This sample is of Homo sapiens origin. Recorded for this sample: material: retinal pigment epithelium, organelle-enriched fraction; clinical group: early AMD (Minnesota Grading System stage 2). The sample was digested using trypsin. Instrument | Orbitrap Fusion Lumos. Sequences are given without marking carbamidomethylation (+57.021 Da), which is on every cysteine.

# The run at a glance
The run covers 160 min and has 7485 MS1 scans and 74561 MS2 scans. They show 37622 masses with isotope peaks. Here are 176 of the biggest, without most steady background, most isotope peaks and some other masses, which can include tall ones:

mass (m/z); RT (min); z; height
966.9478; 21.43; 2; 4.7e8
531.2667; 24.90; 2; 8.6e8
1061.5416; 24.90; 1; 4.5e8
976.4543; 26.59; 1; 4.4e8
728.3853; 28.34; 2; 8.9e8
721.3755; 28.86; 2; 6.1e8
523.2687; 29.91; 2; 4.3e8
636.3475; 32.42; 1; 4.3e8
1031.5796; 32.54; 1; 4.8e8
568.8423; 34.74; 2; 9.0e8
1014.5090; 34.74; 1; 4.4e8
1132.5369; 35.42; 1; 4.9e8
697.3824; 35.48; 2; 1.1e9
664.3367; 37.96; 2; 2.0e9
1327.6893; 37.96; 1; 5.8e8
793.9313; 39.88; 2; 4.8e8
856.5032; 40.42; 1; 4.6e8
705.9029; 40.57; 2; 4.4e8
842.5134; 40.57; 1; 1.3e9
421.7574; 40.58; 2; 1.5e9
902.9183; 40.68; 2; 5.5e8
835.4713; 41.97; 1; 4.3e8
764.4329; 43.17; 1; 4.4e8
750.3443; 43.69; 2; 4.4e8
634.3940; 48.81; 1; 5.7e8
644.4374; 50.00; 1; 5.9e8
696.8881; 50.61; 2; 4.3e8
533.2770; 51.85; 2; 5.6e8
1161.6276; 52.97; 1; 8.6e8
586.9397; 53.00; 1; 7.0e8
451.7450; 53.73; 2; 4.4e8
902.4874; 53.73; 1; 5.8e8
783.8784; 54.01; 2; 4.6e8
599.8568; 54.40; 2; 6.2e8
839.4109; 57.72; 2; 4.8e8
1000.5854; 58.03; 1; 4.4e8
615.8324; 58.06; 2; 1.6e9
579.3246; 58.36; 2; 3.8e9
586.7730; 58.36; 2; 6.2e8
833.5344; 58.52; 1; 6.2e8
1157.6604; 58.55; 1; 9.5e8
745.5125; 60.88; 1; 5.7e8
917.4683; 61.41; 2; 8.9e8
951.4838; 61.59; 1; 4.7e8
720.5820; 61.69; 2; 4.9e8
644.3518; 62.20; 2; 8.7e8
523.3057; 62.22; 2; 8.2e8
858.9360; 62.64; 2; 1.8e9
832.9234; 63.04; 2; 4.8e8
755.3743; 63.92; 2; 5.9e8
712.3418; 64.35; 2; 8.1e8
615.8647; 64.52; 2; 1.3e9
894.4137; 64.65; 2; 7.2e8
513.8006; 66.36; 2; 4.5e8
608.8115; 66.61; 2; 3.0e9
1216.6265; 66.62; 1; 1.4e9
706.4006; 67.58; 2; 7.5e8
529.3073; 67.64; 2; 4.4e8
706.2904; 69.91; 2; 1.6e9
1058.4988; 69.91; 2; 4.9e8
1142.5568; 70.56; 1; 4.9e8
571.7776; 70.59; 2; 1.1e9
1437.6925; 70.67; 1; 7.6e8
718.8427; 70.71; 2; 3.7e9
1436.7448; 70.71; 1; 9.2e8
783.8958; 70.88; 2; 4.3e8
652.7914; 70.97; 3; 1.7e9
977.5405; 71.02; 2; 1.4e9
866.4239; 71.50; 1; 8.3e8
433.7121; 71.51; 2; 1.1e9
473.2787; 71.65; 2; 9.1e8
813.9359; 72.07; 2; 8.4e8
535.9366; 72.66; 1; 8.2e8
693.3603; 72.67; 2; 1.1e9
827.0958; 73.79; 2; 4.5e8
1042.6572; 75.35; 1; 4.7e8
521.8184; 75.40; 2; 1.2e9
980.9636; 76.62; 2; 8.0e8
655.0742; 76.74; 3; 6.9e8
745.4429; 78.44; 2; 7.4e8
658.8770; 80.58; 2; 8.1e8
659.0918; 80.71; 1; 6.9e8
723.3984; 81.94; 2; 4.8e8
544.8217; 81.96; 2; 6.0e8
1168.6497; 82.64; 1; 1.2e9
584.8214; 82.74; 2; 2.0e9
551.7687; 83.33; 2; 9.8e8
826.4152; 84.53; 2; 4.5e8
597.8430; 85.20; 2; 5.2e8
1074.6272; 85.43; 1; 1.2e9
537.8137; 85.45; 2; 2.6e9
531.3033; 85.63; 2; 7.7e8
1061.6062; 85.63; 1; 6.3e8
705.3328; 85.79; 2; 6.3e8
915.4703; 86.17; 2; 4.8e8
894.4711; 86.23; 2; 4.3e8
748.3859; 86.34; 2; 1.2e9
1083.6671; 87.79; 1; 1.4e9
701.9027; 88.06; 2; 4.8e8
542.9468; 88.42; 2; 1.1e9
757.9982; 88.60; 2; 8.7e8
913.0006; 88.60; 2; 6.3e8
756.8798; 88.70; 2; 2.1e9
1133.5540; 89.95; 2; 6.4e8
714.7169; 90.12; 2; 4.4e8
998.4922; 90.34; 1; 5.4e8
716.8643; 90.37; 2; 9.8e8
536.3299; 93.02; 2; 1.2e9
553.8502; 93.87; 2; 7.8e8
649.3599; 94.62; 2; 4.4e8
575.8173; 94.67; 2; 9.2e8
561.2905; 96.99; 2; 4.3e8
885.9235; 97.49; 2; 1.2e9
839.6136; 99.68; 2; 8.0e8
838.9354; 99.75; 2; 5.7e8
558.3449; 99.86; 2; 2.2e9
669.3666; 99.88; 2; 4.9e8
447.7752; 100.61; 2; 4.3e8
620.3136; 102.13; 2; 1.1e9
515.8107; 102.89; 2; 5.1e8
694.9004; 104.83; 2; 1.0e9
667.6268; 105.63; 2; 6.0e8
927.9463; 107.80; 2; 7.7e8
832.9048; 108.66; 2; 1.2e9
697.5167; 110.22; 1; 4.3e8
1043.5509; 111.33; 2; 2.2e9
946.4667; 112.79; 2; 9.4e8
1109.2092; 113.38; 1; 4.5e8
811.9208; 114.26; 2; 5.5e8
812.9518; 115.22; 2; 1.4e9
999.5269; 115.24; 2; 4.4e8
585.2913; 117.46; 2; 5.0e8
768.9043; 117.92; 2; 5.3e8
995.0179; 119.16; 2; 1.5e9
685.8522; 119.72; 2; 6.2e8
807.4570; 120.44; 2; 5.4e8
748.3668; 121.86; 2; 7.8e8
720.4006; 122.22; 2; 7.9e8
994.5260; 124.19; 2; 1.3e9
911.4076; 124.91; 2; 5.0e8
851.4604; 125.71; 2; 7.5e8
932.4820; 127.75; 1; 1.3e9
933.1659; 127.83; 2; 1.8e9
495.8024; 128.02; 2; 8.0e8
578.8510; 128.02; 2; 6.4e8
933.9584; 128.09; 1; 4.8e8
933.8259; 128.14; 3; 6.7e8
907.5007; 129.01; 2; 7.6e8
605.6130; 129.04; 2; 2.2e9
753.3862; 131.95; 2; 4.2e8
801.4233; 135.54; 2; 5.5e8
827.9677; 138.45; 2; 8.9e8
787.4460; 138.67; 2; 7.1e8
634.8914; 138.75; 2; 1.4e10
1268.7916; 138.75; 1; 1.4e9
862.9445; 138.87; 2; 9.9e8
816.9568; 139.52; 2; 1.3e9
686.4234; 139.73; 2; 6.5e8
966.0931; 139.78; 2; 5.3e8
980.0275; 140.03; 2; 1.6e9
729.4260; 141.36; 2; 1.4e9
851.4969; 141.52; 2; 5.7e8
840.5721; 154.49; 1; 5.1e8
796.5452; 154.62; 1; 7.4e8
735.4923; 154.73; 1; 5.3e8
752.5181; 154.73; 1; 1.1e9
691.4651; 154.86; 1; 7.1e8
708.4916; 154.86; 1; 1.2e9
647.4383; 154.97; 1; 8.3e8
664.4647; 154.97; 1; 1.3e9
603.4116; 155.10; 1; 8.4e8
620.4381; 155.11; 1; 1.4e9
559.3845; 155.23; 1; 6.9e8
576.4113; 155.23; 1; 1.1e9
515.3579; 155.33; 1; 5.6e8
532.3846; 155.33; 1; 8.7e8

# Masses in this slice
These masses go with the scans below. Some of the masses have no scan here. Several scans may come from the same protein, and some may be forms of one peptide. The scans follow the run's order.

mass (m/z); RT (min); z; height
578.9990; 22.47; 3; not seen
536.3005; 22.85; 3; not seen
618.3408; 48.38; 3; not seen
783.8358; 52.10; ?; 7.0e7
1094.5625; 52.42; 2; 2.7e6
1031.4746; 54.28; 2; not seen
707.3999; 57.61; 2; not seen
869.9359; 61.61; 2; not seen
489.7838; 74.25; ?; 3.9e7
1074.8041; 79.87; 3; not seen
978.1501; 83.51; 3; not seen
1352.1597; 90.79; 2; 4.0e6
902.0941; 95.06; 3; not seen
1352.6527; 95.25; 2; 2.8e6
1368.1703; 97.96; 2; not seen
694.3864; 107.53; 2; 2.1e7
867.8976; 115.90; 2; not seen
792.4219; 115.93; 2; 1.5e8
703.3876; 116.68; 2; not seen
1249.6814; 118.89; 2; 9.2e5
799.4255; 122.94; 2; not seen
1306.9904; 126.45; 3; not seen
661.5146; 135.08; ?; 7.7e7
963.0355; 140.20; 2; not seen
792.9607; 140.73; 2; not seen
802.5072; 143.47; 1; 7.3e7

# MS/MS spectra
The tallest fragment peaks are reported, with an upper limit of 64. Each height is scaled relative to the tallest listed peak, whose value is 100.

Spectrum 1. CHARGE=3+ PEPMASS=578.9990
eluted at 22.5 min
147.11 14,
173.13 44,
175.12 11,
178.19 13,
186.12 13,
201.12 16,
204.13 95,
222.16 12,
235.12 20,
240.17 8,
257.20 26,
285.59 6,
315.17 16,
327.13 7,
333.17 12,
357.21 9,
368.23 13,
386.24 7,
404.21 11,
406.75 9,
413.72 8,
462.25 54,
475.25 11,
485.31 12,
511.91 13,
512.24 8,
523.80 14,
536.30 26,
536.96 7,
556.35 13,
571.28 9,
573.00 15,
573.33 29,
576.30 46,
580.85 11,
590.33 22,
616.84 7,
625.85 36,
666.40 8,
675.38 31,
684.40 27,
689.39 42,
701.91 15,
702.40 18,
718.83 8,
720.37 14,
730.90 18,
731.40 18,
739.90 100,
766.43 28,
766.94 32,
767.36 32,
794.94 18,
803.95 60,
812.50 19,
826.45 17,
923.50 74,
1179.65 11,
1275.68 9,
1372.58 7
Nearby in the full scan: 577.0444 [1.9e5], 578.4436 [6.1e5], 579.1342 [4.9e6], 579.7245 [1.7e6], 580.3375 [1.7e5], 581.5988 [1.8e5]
Interpreted peaks:
y1 +K 147.11
y2 +G 204.13
y3 +E 333.17
y4 +A 404.21
y5 +A 475.25
y6 +T 576.30
y7 +I 689.39
y8 +H 826.45
y8^2+ 413.72
y9 +P 923.50
y9^2+ 462.25
y12 +GAK 1179.65
y12^2+ 590.33
y13^2+ +A 625.85
y14^2+ +V 675.38
y15^2+ +E 739.90
y16^2+ +K 803.95
y16^3+ 536.30
b2 +KK 257.20
b3 +E 386.24
b4 +V 485.31
b5 +A 556.35
b7 +GA 684.40
b8 +K 812.50
b8^2+ 406.75
b10^2+ +PH 523.80
b13^2+ +ITA 666.40
b14^2+ +A 701.91
b15^2+ +E 766.43
b16^2+ +G 794.94
y2-18 186.12
y3-18 315.17
y13-18^2+ 616.84
y15-18^2+ 730.90
y15-17^2+ 731.40
b2-17 240.17
b3-18 368.23
prec-18^3+ 573.00
prec-17^3+ 573.33
PH internal 235.12
KEV internal 357.21
b15^2+ isotope 766.94
Matches: {"KKEVAGAKPHITAAEGK": 0.99}
From: MICOS complex subunit MIC60 (IMMT, Q16891)

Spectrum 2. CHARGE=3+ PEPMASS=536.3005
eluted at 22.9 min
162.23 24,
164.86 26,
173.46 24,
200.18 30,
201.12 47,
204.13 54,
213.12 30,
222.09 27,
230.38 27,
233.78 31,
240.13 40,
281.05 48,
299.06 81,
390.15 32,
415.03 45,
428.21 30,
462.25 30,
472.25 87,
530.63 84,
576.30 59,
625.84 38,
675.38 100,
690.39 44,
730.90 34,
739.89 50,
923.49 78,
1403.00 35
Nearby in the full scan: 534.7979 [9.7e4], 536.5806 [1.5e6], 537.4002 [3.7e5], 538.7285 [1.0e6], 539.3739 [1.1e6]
Relative to scan 1, the neutral mass is about 128.10 Da lighter. The peaks in common include scan 1's y2, y6, y9, y9^2+, y13^2+, y14^2+ and y15^2+. Shifted by that mass, divided by the ion's charge: scan 1's b16^2+ to 730.90 (b15^2+ here).
Interpreted peaks:
y2 +GK 204.13
y6 576.30
y9 +PHI 923.49
y9^2+ 462.25
y13^2+ 625.84
y14^2+ +V 675.38
y15^2+ +E 739.89
b15^2+ 730.90
b2-18 240.13
prec-17^3+ 530.63
Matches: {"KEVAGAKPHITAAEGK": 0.90}
From: MICOS complex subunit MIC60 (IMMT, Q16891)

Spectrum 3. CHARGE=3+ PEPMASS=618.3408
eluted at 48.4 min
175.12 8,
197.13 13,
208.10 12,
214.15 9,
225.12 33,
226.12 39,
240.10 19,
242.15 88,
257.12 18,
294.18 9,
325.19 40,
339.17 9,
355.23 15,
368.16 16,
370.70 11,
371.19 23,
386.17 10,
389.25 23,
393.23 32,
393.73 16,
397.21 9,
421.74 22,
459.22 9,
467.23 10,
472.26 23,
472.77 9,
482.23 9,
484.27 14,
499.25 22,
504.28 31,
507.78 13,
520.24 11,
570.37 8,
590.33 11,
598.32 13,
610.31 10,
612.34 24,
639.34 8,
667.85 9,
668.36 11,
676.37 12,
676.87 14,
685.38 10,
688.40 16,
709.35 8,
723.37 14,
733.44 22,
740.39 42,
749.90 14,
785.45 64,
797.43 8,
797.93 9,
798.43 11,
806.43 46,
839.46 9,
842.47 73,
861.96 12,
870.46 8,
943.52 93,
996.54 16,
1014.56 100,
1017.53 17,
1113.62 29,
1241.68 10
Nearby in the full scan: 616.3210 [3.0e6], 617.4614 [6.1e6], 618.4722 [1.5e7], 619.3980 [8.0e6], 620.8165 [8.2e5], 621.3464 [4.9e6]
Interpreted peaks:
y3 +NKK 389.25
y4 +D 504.28
y6 +AL 688.40
y7 +P 785.45
y7^2+ 393.23
y8 +G 842.47
y8^2+ 421.74
y9 +T 943.52
y9^2+ 472.26
y10 +A 1014.56
y10^2+ 507.78
y11 +V 1113.62
y12 +Q 1241.68
y13^2+ +Q 685.38
y14^2+ +E 749.90
y15^2+ +L 806.43
y16^2+ +Q 870.46
b2 +LQ 242.15
b3 +L 355.23
b4 +E 484.27
b5 +Q 612.34
b6 +Q 740.39
b7 +V 839.46
y10-18 996.54
y13-18^2+ 676.37
y13-17^2+ 676.87
y15-18^2+ 797.43
y15-17^2+ 797.93
y16-17^2+ 861.96
b2-17 225.12
b6-17 723.37
a2 214.15
GPA internal 226.12
QQ internal 257.12
EQQ-18 internal 368.16
QLE internal 371.19
EQQ internal 386.17
PALD internal 397.21
QLEQ internal 499.25
PALDNK internal 639.34
y15-17^2+ isotope 798.43
Matches: {"LQLEQQVATGPALDNKK": 0.99}
From: Plexin-B2 (PLXNB2, O15031)

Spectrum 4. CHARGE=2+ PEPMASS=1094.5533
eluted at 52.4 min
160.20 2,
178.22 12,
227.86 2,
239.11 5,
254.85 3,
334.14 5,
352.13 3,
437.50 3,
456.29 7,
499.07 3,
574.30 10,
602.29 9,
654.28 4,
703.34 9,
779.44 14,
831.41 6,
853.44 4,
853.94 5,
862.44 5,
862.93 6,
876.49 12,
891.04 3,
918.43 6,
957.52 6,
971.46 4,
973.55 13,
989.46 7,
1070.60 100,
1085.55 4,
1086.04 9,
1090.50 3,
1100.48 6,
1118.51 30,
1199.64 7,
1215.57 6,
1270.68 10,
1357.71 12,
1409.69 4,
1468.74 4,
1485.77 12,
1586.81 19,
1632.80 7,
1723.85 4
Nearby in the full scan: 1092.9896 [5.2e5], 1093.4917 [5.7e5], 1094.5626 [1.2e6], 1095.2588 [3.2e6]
Interpreted peaks:
y4 456.29
y7 +PPE 779.44
y8 +P 876.49
y9 +P 973.55
y10 +P 1070.60
y11 +E 1199.64
y12 +A 1270.68
y13 +S 1357.71
y14 +Q 1485.77
y15 +T 1586.81
y16 +H 1723.85
y16^2+ 862.44
b5 602.29
b6 +T 703.34
b7 +Q 831.41
b8 +S 918.43
b9 +A 989.46
b10 +E 1118.51
b11 +P 1215.57
b13 +PP 1409.69
y14-17 1468.74
y16-18^2+ 853.44
y16-17^2+ 853.94
b3-18 334.14
b9-18 971.46
b10-18 1100.48
a5 574.30
prec-18^2+ 1085.55
prec-17^2+ 1086.04
HT internal 239.11
y16^2+ isotope 862.93
Matches: {"YSTLHTQSAEPPPPPEPARI": 0.99}
From: CD99 antigen-like protein 2 (CD99L2, Q8TCZ2)

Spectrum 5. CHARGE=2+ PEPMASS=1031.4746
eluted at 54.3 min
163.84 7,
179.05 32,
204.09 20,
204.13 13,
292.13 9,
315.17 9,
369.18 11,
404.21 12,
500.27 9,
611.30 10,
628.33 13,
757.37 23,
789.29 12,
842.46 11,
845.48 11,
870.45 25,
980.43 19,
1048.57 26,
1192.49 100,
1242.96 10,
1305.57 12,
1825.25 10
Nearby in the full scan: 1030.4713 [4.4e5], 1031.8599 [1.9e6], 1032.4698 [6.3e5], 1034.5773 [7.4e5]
Interpreted peaks:
y2 +GK 204.13
y4 +AE 404.21
y11 1192.49
b4 500.27
b6 +EQ 757.37
b7 +I 870.45
y3-18 315.17
b5-18 611.30
a7 842.46
Matches: {"LEKEEQIPDGMCIDAEGK": 0.90}
From: Regucalcin (RGN, Q15493)

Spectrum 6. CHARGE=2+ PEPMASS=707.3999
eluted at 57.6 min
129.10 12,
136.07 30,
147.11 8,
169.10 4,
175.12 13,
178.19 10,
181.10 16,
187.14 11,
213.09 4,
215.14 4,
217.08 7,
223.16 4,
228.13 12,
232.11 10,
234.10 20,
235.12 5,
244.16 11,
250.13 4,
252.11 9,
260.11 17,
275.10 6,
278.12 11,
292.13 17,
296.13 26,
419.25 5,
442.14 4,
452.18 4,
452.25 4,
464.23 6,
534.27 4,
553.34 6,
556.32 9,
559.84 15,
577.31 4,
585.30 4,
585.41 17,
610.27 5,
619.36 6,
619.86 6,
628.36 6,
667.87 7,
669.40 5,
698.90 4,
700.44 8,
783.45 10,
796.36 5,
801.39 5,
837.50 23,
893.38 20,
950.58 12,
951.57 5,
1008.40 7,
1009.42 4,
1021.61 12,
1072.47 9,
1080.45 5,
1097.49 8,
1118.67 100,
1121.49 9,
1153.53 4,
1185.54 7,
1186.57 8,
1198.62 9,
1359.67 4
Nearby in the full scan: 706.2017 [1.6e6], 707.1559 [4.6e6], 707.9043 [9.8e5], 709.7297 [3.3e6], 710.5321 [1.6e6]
Interpreted peaks:
y1 +R 175.12
y5 585.41
y6 +D 700.44
y7 +H 837.50
y7^2+ 419.25
y8 +I 950.58
y9 +A 1021.61
y10 +P 1118.67
y10^2+ 559.84
y11^2+ +H 628.36
b3 +GTH 296.13
b5 +PA 464.23
b6 +I 577.31
y11-18^2+ 619.36
b3-18 278.12
PA internal 169.10
HP internal 235.12
PAIHD internal 534.27
y11-18^2+ isotope 619.86
Matches: {"GTHPAIHDILALR": 0.99}
From: LETM1 domain-containing protein 1 (LETMD1, Q6P1Q0)

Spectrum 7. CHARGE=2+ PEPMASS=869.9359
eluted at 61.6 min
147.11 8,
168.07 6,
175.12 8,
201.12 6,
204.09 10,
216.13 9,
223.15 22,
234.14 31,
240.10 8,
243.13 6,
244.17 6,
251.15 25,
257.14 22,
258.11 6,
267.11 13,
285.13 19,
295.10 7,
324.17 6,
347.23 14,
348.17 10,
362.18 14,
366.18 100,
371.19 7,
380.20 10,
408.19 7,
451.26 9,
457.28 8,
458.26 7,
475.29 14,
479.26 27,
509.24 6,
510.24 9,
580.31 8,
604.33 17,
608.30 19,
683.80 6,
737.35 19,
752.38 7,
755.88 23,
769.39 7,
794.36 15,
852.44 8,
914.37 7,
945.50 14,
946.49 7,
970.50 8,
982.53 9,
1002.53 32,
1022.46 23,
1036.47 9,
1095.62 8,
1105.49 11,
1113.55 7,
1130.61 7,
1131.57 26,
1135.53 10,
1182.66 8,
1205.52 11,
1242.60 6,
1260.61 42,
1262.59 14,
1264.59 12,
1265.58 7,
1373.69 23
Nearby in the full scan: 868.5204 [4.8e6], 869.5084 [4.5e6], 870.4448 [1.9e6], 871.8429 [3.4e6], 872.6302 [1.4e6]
Interpreted peaks:
y1 +K 147.11
y2 +S 234.14
y3 +L 347.23
y4 +Q 475.29
y5 +E 604.33
y8 +PMI 945.50
y9 +G 1002.53
y10 +E 1131.57
y11 +E 1260.61
y12 +L 1373.69
y13^2+ +H 755.88
b3 +VEH 366.18
b4 +L 479.26
b5 +E 608.30
b6 +E 737.35
b7 +G 794.36
b9 +PM 1022.46
b10 +I 1135.53
b11 +E 1264.59
y2-18 216.13
y4-18 457.28
y4-17 458.26
y10-18 1113.55
y11-18 1242.60
b3-18 348.17
a2 201.12
a4 451.26
a5 580.31
HL-28 internal 223.15
EQ-18 internal 240.10
LE internal 243.13
HL internal 251.15
EQ internal 258.11
EH internal 267.11
EHL-18 internal 362.18
IEQ internal 371.19
EHL internal 380.20
EHLE internal 509.24
Matches: {"VEHLEEGPMIEQLSK": 0.99}
From: Large ribosomal subunit protein mL42 (MRPL42, Q9Y6G3)

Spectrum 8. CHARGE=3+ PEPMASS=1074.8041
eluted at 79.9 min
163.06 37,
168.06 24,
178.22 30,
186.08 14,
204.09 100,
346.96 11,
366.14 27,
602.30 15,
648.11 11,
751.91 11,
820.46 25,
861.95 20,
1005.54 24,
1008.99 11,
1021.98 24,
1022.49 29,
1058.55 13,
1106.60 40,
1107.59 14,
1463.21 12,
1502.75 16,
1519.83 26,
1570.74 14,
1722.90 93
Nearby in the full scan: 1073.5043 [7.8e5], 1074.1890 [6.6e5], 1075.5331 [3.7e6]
Interpreted peaks:
y7 820.46
y9 +GQ 1005.54
y10 +T 1106.60
HexNAc-2H2O 168.06
HexNAc-H2O 186.08
HexNAc 204.09
HexHexNAc 366.14
Y1^2+ 861.95
Y0 1519.83
Y1 1722.90
Matches: {"SIN[+1702.5813]VTGQGFSLIQR": 0.90}
From: Plexin-B2 (PLXNB2, O15031)

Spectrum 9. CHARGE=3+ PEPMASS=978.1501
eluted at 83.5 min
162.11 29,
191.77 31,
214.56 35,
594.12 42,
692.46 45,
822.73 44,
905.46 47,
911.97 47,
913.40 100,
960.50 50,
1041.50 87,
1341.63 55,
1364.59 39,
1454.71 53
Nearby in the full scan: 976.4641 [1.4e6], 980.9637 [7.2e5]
Interpreted peaks:
y7 913.40
y8 +K 1041.50
y11 +SNV 1341.63
y12 +I 1454.71
y16^2+ 911.97
Matches: {"VKGYEN[+0.9840]GNFVGPTIISNVKPNMTCYK as its M+1 isotope": 0.50, "VKGYENGN[+0.9840]FVGPTIISNVKPNMTCYK as its M+1 isotope": 0.10}
From: Methylmalonate-semialdehyde/malonate-semialdehyde dehydrogenase [acylating], mitochondrial (ALDH6A1, Q02252), if the peptide is right

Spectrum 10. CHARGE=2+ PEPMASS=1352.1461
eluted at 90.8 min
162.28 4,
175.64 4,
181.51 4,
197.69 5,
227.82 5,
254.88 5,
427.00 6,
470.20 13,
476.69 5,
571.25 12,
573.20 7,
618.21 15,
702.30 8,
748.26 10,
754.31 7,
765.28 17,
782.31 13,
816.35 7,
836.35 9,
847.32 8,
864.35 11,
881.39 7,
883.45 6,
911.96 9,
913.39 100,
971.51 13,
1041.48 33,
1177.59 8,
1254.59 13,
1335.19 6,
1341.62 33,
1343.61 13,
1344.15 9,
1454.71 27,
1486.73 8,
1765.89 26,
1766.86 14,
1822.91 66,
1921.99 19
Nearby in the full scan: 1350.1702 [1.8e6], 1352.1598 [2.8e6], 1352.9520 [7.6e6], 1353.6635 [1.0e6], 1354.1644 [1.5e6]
Interpreted peaks:
y3 +CYK 470.20
y4 +T 571.25
y5 +M 702.30
y6 +N 816.35
y7 +P 913.39
y8 +K 1041.48
y10 +NV 1254.59
y11 +S 1341.62
y12 +I 1454.71
y15 +PTI 1765.89
y15^2+ 883.45
y16 +G 1822.91
y16^2+ 911.96
y17 +V 1921.99
y21^2+ 1177.59
b7 782.31
b8 +V 881.39
b6-17 618.21
b7-17 765.28
b8-17 864.35
a7 754.31
Matches: {"GYENGNFVGPTIISNVKPNMTCYK": 0.99}
From: Methylmalonate-semialdehyde/malonate-semialdehyde dehydrogenase [acylating], mitochondrial (ALDH6A1, Q02252)

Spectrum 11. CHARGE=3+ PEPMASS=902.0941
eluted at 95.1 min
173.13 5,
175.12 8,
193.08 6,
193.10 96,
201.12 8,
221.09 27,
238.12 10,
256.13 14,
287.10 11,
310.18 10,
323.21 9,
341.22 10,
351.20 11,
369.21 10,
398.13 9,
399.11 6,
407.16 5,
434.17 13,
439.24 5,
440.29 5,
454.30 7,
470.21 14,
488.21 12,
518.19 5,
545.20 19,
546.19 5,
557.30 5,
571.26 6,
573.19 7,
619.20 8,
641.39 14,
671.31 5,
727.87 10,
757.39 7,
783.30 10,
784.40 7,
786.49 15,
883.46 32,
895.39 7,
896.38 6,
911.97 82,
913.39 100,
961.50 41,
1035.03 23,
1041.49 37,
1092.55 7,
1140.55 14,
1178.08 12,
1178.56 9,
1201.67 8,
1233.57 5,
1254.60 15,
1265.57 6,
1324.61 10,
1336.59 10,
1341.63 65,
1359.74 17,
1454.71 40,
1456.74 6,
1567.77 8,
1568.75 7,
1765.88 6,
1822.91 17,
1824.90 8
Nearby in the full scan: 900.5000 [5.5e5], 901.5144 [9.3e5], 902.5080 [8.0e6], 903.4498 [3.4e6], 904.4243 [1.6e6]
Against scan 10, the neutral mass is about 0.98 Da heavier. Recurring here: that scan's y8, y10, y11, y12, y15, y15^2+, y16 and y16^2+. Moved by the same mass, divided by the ion's charge: scan 10's b7 to 783.30, y21^2+ to 1178.08.
Interpreted peaks:
y2 +YK 310.18
y3 +C 470.21
y4 +T 571.26
y7 +PNM 913.39
y8 +K 1041.49
y9 +V 1140.55
y10 +N 1254.60
y11 +S 1341.63
y11^2+ 671.31
y12 +I 1454.71
y12^2+ 727.87
y13^2+ +I 784.40
y15 +PT 1765.88
y15^2+ 883.46
y16 +G 1822.91
y16^2+ 911.97
y17^2+ +V 961.50
y18^2+ +F 1035.03
y21^2+ +N[+0.9840]GN 1178.08
b2 +GY 221.09
b7 783.30
y7-18 895.39
y7-17 896.38
y11-17 1324.61
b6-17 619.20
b12-17 1233.57
a2 193.10
IS-28 internal 173.13
IS internal 201.12
GPT-18 internal 238.12
GPT internal 256.13
N[+0.9840]GN internal 287.10
GPTI internal 369.21
N[+0.9840]GNF internal 434.17
Matches: {"GYEN[+0.9840]GNFVGPTIISNVKPNMTCYK": 0.75, "GYENGN[+0.9840]FVGPTIISNVKPNMTCYK": 0.20}
Too few site-determining ions to place the modification firmly.
From: Methylmalonate-semialdehyde/malonate-semialdehyde dehydrogenase [acylating], mitochondrial (ALDH6A1, Q02252)

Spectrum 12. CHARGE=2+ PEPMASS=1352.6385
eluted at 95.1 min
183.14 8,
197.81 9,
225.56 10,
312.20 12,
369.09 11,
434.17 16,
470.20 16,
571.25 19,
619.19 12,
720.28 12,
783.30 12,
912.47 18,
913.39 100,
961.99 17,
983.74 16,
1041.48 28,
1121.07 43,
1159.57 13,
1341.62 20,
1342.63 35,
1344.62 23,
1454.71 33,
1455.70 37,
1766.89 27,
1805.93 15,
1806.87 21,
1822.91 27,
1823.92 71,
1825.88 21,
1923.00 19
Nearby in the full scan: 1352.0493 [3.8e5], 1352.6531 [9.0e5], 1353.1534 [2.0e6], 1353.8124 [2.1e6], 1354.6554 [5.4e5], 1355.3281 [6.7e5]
Relative to scan 10, the neutral mass is about 0.98 Da heavier. Recurring here: that scan's y3, y4, y7 and y8. Moved by the same mass, divided by the ion's charge: scan 10's y11 to 1342.63, y12 to 1455.70, y15 to 1766.89, y16 to 1823.92, y16^2+ to 912.47.
Interpreted peaks:
y3 +CYK 470.20
y4 +T 571.25
y7 +PNM 913.39
y8 +K 1041.48
y11 +SN[+0.9840]V 1342.63
y12 +I 1455.70
y15 +PTI 1766.89
y16 +G 1823.92
y16^2+ 912.47
y17 +V 1923.00
y17^2+ 961.99
y20^2+ +GNF 1121.07
y16-17 1806.87
Matches: {"GYENGNFVGPTIISN[+0.9840]VKPNMTCYK": 0.80}
From: Methylmalonate-semialdehyde/malonate-semialdehyde dehydrogenase [acylating], mitochondrial (ALDH6A1, Q02252), if the peptide is right

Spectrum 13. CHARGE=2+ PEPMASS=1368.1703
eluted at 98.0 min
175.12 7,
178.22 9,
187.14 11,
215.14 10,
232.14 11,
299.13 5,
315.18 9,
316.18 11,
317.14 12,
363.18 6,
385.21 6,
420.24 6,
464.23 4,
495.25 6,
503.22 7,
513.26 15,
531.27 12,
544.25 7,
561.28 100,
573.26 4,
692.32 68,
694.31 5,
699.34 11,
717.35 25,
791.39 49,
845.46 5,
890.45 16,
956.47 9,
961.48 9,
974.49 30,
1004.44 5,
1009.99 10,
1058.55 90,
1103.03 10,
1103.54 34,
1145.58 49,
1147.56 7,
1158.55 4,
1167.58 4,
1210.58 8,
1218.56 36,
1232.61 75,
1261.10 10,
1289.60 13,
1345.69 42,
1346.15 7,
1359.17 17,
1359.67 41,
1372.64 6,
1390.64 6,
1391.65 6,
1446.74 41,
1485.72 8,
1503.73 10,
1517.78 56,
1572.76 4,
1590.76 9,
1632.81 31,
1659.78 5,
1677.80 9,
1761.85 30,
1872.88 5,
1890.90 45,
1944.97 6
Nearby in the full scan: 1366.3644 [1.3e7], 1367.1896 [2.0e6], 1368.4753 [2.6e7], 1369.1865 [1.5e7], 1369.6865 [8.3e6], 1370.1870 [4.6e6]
Interpreted peaks:
y1 +R 175.12
y2 +G 232.14
y3 +M 363.18
y4 +T 464.23
y5 +P 561.28
y6 +M 692.32
y7 +V 791.39
y8 +V 890.45
y10 +PA 1058.55
y11 +S 1145.58
y12 +S 1232.61
y13 +L 1345.69
y14 +T 1446.74
y15 +A 1517.78
y16 +D 1632.81
y17 +E 1761.85
y18 +E 1890.90
y19^2+ +K 1009.99
y20^2+ +W 1103.03
y22^2+ +SQ 1210.58
y23^2+ +T 1261.10
b2 +TI 215.14
b3 +T 316.18
b5 +SQ 531.27
b6 +W 717.35
b7 +K 845.46
b8 +E 974.49
b9 +E 1103.54
b10 +D 1218.56
b11 +A 1289.60
b12 +T 1390.64
b13 +L 1503.73
b14 +S 1590.76
b15 +S 1677.80
b18 +PAV 1944.97
y5-17 544.25
y18-18 1872.88
y21-17^2+ 1158.55
b4-18 385.21
b5-18 513.26
b6-18 699.34
b8-18 956.47
b12-18 1372.64
b13-18 1485.72
b14-18 1572.76
b15-18 1659.78
a2 187.14
prec-18^2+ 1359.17
prec-17^2+ 1359.67
TSQ-18 internal 299.13
WK internal 315.18
TSQ internal 317.14
TSQW internal 503.22
b12 isotope 1391.65
Matches: {"TITSQWKEEDATLSSPAVVMPTMGR": 0.99}
From: Methylmalonate-semialdehyde/malonate-semialdehyde dehydrogenase [acylating], mitochondrial (ALDH6A1, Q02252)

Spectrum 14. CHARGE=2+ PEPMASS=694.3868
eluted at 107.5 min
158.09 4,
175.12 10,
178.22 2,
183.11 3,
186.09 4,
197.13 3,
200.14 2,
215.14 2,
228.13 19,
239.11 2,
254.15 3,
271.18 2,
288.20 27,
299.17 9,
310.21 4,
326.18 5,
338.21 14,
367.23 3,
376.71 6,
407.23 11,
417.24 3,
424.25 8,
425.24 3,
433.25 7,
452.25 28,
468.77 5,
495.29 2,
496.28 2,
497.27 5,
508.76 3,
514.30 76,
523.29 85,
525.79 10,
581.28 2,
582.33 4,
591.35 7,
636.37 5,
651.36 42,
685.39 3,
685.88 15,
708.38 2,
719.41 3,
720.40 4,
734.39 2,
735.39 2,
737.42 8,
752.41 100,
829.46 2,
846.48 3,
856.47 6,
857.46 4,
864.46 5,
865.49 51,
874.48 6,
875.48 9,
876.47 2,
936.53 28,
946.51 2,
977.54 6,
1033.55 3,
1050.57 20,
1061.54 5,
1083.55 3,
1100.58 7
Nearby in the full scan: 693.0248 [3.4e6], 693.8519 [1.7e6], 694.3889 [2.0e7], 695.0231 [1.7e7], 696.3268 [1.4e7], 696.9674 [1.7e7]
Interpreted peaks:
y1 +R 175.12
y2 +I 288.20
y3 +E 417.24
y4 +P 514.30
y5 +H 651.36
y6 +T 752.41
y6^2+ 376.71
y7 +I 865.49
y7^2+ 433.25
y8 +A 936.53
y8^2+ 468.77
y9 +N 1050.57
y9^2+ 525.79
y10^2+ +L 582.33
b3 +[-17.0265]-QLL 338.21
b4 +N 452.25
b5 +A 523.29
b6 +I 636.37
b7 +T 737.42
b8 +H 874.48
b10 +PE 1100.58
y1-17 158.09
y2-17 271.18
y4-18 496.28
y4-17 497.27
y6-18 734.39
y9-17 1033.55
b7-18 719.41
b7-17 720.40
b8-18 856.47
b10-17 1083.55
a2 197.13
a3 310.21
a4 424.25
a5 495.29
a8 846.48
prec-18^2+ 685.39
prec-17^2+ 685.88
NA internal 186.09
LN-28 internal 200.14
IT internal 215.14
LN internal 228.13
TH internal 239.11
LNA internal 299.17
Matches: {"[-17.0265]-QLLNAITHPEIR": 0.99}
From: Dephospho-CoA kinase domain-containing protein (DCAKD, Q8WVC6)

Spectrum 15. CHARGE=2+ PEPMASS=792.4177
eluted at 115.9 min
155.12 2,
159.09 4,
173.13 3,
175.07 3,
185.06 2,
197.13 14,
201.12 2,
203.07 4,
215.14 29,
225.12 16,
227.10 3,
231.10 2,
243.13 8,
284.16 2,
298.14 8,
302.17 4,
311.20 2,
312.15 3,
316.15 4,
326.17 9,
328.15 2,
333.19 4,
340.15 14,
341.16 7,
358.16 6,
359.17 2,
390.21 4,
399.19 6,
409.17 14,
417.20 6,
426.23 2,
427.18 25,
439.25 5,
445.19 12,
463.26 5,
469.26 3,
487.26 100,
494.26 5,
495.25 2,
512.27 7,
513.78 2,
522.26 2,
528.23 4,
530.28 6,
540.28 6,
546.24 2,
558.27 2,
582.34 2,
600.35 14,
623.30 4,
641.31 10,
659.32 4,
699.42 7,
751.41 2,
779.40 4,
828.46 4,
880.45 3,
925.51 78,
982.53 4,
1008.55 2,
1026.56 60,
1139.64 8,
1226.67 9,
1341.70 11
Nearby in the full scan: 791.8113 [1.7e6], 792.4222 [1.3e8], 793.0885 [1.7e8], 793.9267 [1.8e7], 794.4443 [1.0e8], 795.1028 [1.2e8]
Interpreted peaks:
y2 +WK 333.19
y3 +G 390.21
y4 +P 487.26
y5 +L 600.35
y6 +V 699.42
y7 +E 828.46
y8 +P 925.51
y8^2+ 463.26
y9 +T 1026.56
y9^2+ 513.78
y10 +I 1139.64
y11 +S 1226.67
y12 +D 1341.70
b2 +EL 243.13
b3 +D 358.16
b4 +S 445.19
b5 +I 558.27
b6 +T 659.32
y4-18 469.26
y9-18 1008.55
b2-18 225.12
b3-18 340.15
b4-18 427.18
b6-18 641.31
a2 215.14
a4 417.20
a5 530.28
SI-28 internal 173.13
DS-28 internal 175.07
DS-18 internal 185.06
SI internal 201.12
DS internal 203.07
PE internal 227.10
SIT-18 internal 284.16
LDS-18 internal 298.14
SIT internal 302.17
LDS internal 316.15
PEV internal 326.17
TPE internal 328.15
PGW internal 341.16
PEVL internal 439.25
W immonium 159.09
Matches: {"ELDSITPEVLPGWK": 0.99}
From: MICOS complex subunit MIC60 (IMMT, Q16891)

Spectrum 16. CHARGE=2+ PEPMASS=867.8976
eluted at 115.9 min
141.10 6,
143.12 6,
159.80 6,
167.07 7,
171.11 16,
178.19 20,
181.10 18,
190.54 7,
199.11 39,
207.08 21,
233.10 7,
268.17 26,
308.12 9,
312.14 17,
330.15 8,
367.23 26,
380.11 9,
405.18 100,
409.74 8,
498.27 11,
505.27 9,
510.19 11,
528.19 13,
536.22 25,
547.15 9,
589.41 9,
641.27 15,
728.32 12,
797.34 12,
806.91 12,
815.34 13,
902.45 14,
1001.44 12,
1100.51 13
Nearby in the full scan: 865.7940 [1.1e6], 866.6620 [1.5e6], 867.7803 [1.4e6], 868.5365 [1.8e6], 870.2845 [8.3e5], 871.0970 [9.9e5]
Interpreted peaks:
y2 +MG 207.08
y3 +T 308.12
y4 +P 405.18
y5 +M 536.22
y9 902.45
b10 1001.44
b11 +V 1100.51
b5-18 528.19
b6-18 641.27
b7-18 728.32
b8-18 815.34
AV-28 internal 143.12
AV internal 171.11
PT-18 internal 181.10
PT internal 199.11
TM internal 233.10
PAV internal 268.17
MPT-18 internal 312.14
MPT internal 330.15
PAVV internal 367.23
Matches: {"EEDATLSSPAVVMPTMG": 0.90}
From: Methylmalonate-semialdehyde/malonate-semialdehyde dehydrogenase [acylating], mitochondrial (ALDH6A1, Q02252)

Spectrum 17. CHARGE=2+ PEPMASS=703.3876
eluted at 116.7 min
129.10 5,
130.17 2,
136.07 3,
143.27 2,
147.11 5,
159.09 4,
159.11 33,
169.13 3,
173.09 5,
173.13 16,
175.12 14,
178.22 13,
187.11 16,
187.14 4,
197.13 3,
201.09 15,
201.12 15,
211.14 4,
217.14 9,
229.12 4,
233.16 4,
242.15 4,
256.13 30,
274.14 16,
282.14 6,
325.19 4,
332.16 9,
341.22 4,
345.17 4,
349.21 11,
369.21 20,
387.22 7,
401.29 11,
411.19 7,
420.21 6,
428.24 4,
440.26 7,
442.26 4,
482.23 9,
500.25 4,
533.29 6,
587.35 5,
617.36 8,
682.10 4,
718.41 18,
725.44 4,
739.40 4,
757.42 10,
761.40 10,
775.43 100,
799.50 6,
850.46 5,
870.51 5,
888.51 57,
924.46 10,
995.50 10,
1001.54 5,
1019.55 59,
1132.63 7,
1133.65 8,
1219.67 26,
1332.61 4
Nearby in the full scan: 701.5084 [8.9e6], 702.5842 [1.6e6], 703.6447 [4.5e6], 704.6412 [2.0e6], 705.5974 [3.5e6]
Interpreted peaks:
y1 +R 175.12
y3 +LL 401.29
y5 +TD 617.36
y6 +T 718.41
y7 +G 775.43
y8 +L 888.51
y9 +M 1019.55
y10 +I 1132.63
y11 +S 1219.67
b2 +SV 187.11
b3 +S 274.14
b4 +I 387.22
y7-18 757.42
y8-18 870.51
y9-18 1001.54
b3-18 256.13
b4-18 369.21
b5-18 500.25
a2 159.11
SI-28 internal 173.13
SI internal 201.12
DL internal 229.12
SIM internal 332.16
Matches: {"SVSIMLGTTDLLR": 0.99}
From: Scavenger receptor class A member 3 (SCARA3, Q6AZY7)

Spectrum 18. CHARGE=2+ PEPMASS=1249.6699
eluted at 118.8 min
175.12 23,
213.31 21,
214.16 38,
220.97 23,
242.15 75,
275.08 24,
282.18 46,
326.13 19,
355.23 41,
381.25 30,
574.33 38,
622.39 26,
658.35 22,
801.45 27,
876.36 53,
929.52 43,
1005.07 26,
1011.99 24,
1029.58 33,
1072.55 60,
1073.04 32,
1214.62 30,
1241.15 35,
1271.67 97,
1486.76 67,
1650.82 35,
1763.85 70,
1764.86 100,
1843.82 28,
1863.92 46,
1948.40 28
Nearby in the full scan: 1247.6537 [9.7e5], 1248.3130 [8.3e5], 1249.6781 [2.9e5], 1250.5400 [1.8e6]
Interpreted peaks:
y1 +R 175.12
y5 574.33
y7 +QV 801.45
y8 +Q 929.52
y12 1271.67
y14 +SQ 1486.76
y16 +NY 1763.85
y20^2+ 1072.55
b2 +QL 242.15
b3 +I 355.23
a2 214.16
prec-17^2+ 1241.15
IPA internal 282.18
PALV internal 381.25
y16 isotope 1764.86
Matches: {"QLIPALVNYSQGGEVQQVSQAIR": 0.90}
From: Vacuolar protein sorting-associated protein 18 homolog (VPS18, Q9P253)

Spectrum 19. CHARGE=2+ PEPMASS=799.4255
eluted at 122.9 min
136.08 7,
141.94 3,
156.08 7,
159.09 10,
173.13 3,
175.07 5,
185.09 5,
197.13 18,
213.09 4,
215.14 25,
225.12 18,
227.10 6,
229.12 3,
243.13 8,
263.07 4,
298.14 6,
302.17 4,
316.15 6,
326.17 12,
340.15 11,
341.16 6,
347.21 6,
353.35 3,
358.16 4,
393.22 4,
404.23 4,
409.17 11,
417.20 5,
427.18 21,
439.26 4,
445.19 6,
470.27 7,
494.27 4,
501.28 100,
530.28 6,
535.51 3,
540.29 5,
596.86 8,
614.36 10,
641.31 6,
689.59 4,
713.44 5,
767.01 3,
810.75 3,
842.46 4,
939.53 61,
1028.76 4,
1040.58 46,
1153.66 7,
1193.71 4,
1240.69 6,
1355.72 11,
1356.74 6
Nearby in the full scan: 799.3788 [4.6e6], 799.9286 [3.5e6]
Interpreted peaks: none
Matches: unassigned

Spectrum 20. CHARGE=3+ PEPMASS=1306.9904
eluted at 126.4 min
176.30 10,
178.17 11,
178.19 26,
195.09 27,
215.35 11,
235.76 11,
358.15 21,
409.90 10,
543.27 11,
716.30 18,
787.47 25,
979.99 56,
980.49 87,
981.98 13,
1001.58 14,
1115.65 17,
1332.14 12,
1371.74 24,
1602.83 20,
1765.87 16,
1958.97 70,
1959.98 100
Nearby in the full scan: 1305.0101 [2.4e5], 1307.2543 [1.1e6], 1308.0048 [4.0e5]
Interpreted peaks: none
Matches: unidentified

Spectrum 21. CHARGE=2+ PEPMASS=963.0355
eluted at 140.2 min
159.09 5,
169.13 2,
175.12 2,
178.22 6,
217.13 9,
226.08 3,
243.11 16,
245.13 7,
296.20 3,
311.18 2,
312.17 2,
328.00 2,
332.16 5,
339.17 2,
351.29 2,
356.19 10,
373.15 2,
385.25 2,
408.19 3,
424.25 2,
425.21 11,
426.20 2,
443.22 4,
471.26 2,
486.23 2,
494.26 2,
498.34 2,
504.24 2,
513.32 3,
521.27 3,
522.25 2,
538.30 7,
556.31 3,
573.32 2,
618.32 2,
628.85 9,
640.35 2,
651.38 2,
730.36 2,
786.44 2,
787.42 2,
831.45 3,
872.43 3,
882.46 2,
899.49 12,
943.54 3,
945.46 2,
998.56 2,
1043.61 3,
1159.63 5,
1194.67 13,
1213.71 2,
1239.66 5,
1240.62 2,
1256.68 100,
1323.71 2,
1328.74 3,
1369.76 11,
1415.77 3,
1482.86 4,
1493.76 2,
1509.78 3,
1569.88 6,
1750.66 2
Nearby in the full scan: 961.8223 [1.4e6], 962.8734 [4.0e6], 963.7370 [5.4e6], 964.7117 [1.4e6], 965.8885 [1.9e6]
Interpreted peaks:
y1 +R 175.12
y3 +PL 385.25
y4 +L 498.34
y6 +CQ 786.44
y9 +PYI 1159.63
y10 +P 1256.68
y10^2+ 628.85
y11 +L 1369.76
y12 +L 1482.86
y13 +S 1569.88
b2 +NQ 243.11
b3 +L 356.19
b4 +S 443.22
b5 +L 556.31
y10-17 1239.66
b2-17 226.08
b3-17 339.17
b4-18 425.21
b4-17 426.20
b5-18 538.30
b6-18 651.38
LPPY internal 471.26
Matches: {"NQLSLLPPYICQLPLR": 0.99}
From: Leucine-rich repeat and calponin homology domain-containing protein 4 (LRCH4, O75427)
Apparently also in the isolation window: LMLGWEPVVPLEEGLNK (2+, m/z 962.51): b2 245.13, b6 730.36, y11 1194.67, y12 1323.71, b13 1493.76

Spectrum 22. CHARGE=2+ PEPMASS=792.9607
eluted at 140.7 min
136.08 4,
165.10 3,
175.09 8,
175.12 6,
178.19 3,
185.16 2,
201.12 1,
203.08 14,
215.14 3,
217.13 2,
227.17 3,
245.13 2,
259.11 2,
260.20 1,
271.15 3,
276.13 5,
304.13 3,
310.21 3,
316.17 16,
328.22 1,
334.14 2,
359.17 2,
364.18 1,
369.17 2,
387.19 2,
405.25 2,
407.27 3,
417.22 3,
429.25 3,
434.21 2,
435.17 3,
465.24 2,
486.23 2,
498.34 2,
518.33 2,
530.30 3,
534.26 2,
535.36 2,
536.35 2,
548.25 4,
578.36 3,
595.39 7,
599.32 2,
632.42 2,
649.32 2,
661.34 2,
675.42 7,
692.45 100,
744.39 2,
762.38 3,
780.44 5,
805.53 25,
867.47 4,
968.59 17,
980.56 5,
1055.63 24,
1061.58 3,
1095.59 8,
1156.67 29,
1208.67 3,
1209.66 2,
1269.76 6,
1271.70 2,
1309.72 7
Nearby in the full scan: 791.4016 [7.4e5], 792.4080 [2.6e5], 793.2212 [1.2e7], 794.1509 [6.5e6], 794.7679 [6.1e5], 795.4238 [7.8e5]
Interpreted peaks:
y1 +R 175.12
y4 +PLL 498.34
y5 +P 595.39
y6 +P 692.45
y7 +L 805.53
y8 +Y 968.59
y9 +S 1055.63
y10 +T 1156.67
y11 +L 1269.76
b2 +AM 203.08
b3 +L 316.17
b4 +L 429.25
b5 +T 530.30
y5-17 578.36
y6-17 675.42
b6-18 599.32
b7-18 762.38
a2 175.09
LT internal 215.14
LL internal 227.17
ML internal 245.13
LLT-18 internal 310.21
LLT internal 328.22
SYL internal 364.18
LPPP internal 405.25
LTSY internal 465.24
PPPLL internal 518.33
Y immonium 136.08
Matches: {"AMLLTSYLPPPLLR": 0.99}
From: LETM1 domain-containing protein 1 (LETMD1, Q6P1Q0)
Apparently also in the isolation window: FQTIDLSPFLFTR (2+, m/z 792.92): b2 276.13, y6 780.44, y7 867.47, y8 980.56, y9 1095.59, y10 1208.67, y11 1309.72

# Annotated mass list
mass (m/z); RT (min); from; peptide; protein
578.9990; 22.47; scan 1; KKEVAGAKPHITAAEGK; IMMT
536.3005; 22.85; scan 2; KEVAGAKPHITAAEGK; IMMT
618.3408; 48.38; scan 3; LQLEQQVATGPALDNKK; PLXNB2
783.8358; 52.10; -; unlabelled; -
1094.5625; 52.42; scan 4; YSTLHTQSAEPPPPPEPARI; CD99L2
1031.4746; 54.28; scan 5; LEKEEQIPDGMCIDAEGK; RGN
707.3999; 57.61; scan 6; GTHPAIHDILALR; LETMD1
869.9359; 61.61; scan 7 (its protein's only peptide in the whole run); VEHLEEGPMIEQLSK; MRPL42 (rests on one peptide)
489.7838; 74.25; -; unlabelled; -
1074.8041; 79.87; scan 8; SIN[+1702.5813]VTGQGFSLIQR; PLXNB2
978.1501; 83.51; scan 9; VKGYEN[+0.9840]GNFVGPTIISNVKPNMTCYK as its M+1 isotope (uncertain); ALDH6A1, if the peptide is right
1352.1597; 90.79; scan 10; GYENGNFVGPTIISNVKPNMTCYK; ALDH6A1
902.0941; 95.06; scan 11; GYEN[+0.9840]GNFVGPTIISNVKPNMTCYK (site uncertain); ALDH6A1
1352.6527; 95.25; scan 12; GYENGNFVGPTIISN[+0.9840]VKPNMTCYK (uncertain); ALDH6A1, if the peptide is right
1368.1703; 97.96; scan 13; TITSQWKEEDATLSSPAVVMPTMGR; ALDH6A1
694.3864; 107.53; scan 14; [-17.0265]-QLLNAITHPEIR; DCAKD
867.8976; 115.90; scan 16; EEDATLSSPAVVMPTMG; ALDH6A1
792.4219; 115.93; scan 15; ELDSITPEVLPGWK; IMMT
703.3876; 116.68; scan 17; SVSIMLGTTDLLR; SCARA3
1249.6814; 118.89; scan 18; QLIPALVNYSQGGEVQQVSQAIR; VPS18
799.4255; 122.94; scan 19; unlabelled; -
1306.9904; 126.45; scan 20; unlabelled; -
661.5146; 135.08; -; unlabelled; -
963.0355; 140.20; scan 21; NQLSLLPPYICQLPLR; LRCH4
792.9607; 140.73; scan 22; AMLLTSYLPPPLLR; LETMD1
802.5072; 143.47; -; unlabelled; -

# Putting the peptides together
- Scans 1, 2 and 15: 3 peptides of MICOS complex subunit MIC60 (IMMT, Q16891). These scans cover residues 314-330 and 372-385 of its 758 residues.
- Scans 3 and 8: 2 peptides of Plexin-B2 (PLXNB2, O15031). These scans cover residues 61-77 and 1000-1013 of its 1838 residues.
- Scans 6 and 22: 2 peptides of LETM1 domain-containing protein 1 (LETMD1, Q6P1Q0). These scans cover residues 224-236 and 260-273 of its 360 residues.
- Scans 10, 11, 13 and 16: 3 peptides of Methylmalonate-semialdehyde/malonate-semialdehyde dehydrogenase [acylating], mitochondrial (ALDH6A1, Q02252). These scans cover residues 392-415 and 511-535 of its 535 residues. Scans 9 and 12 may belong here too.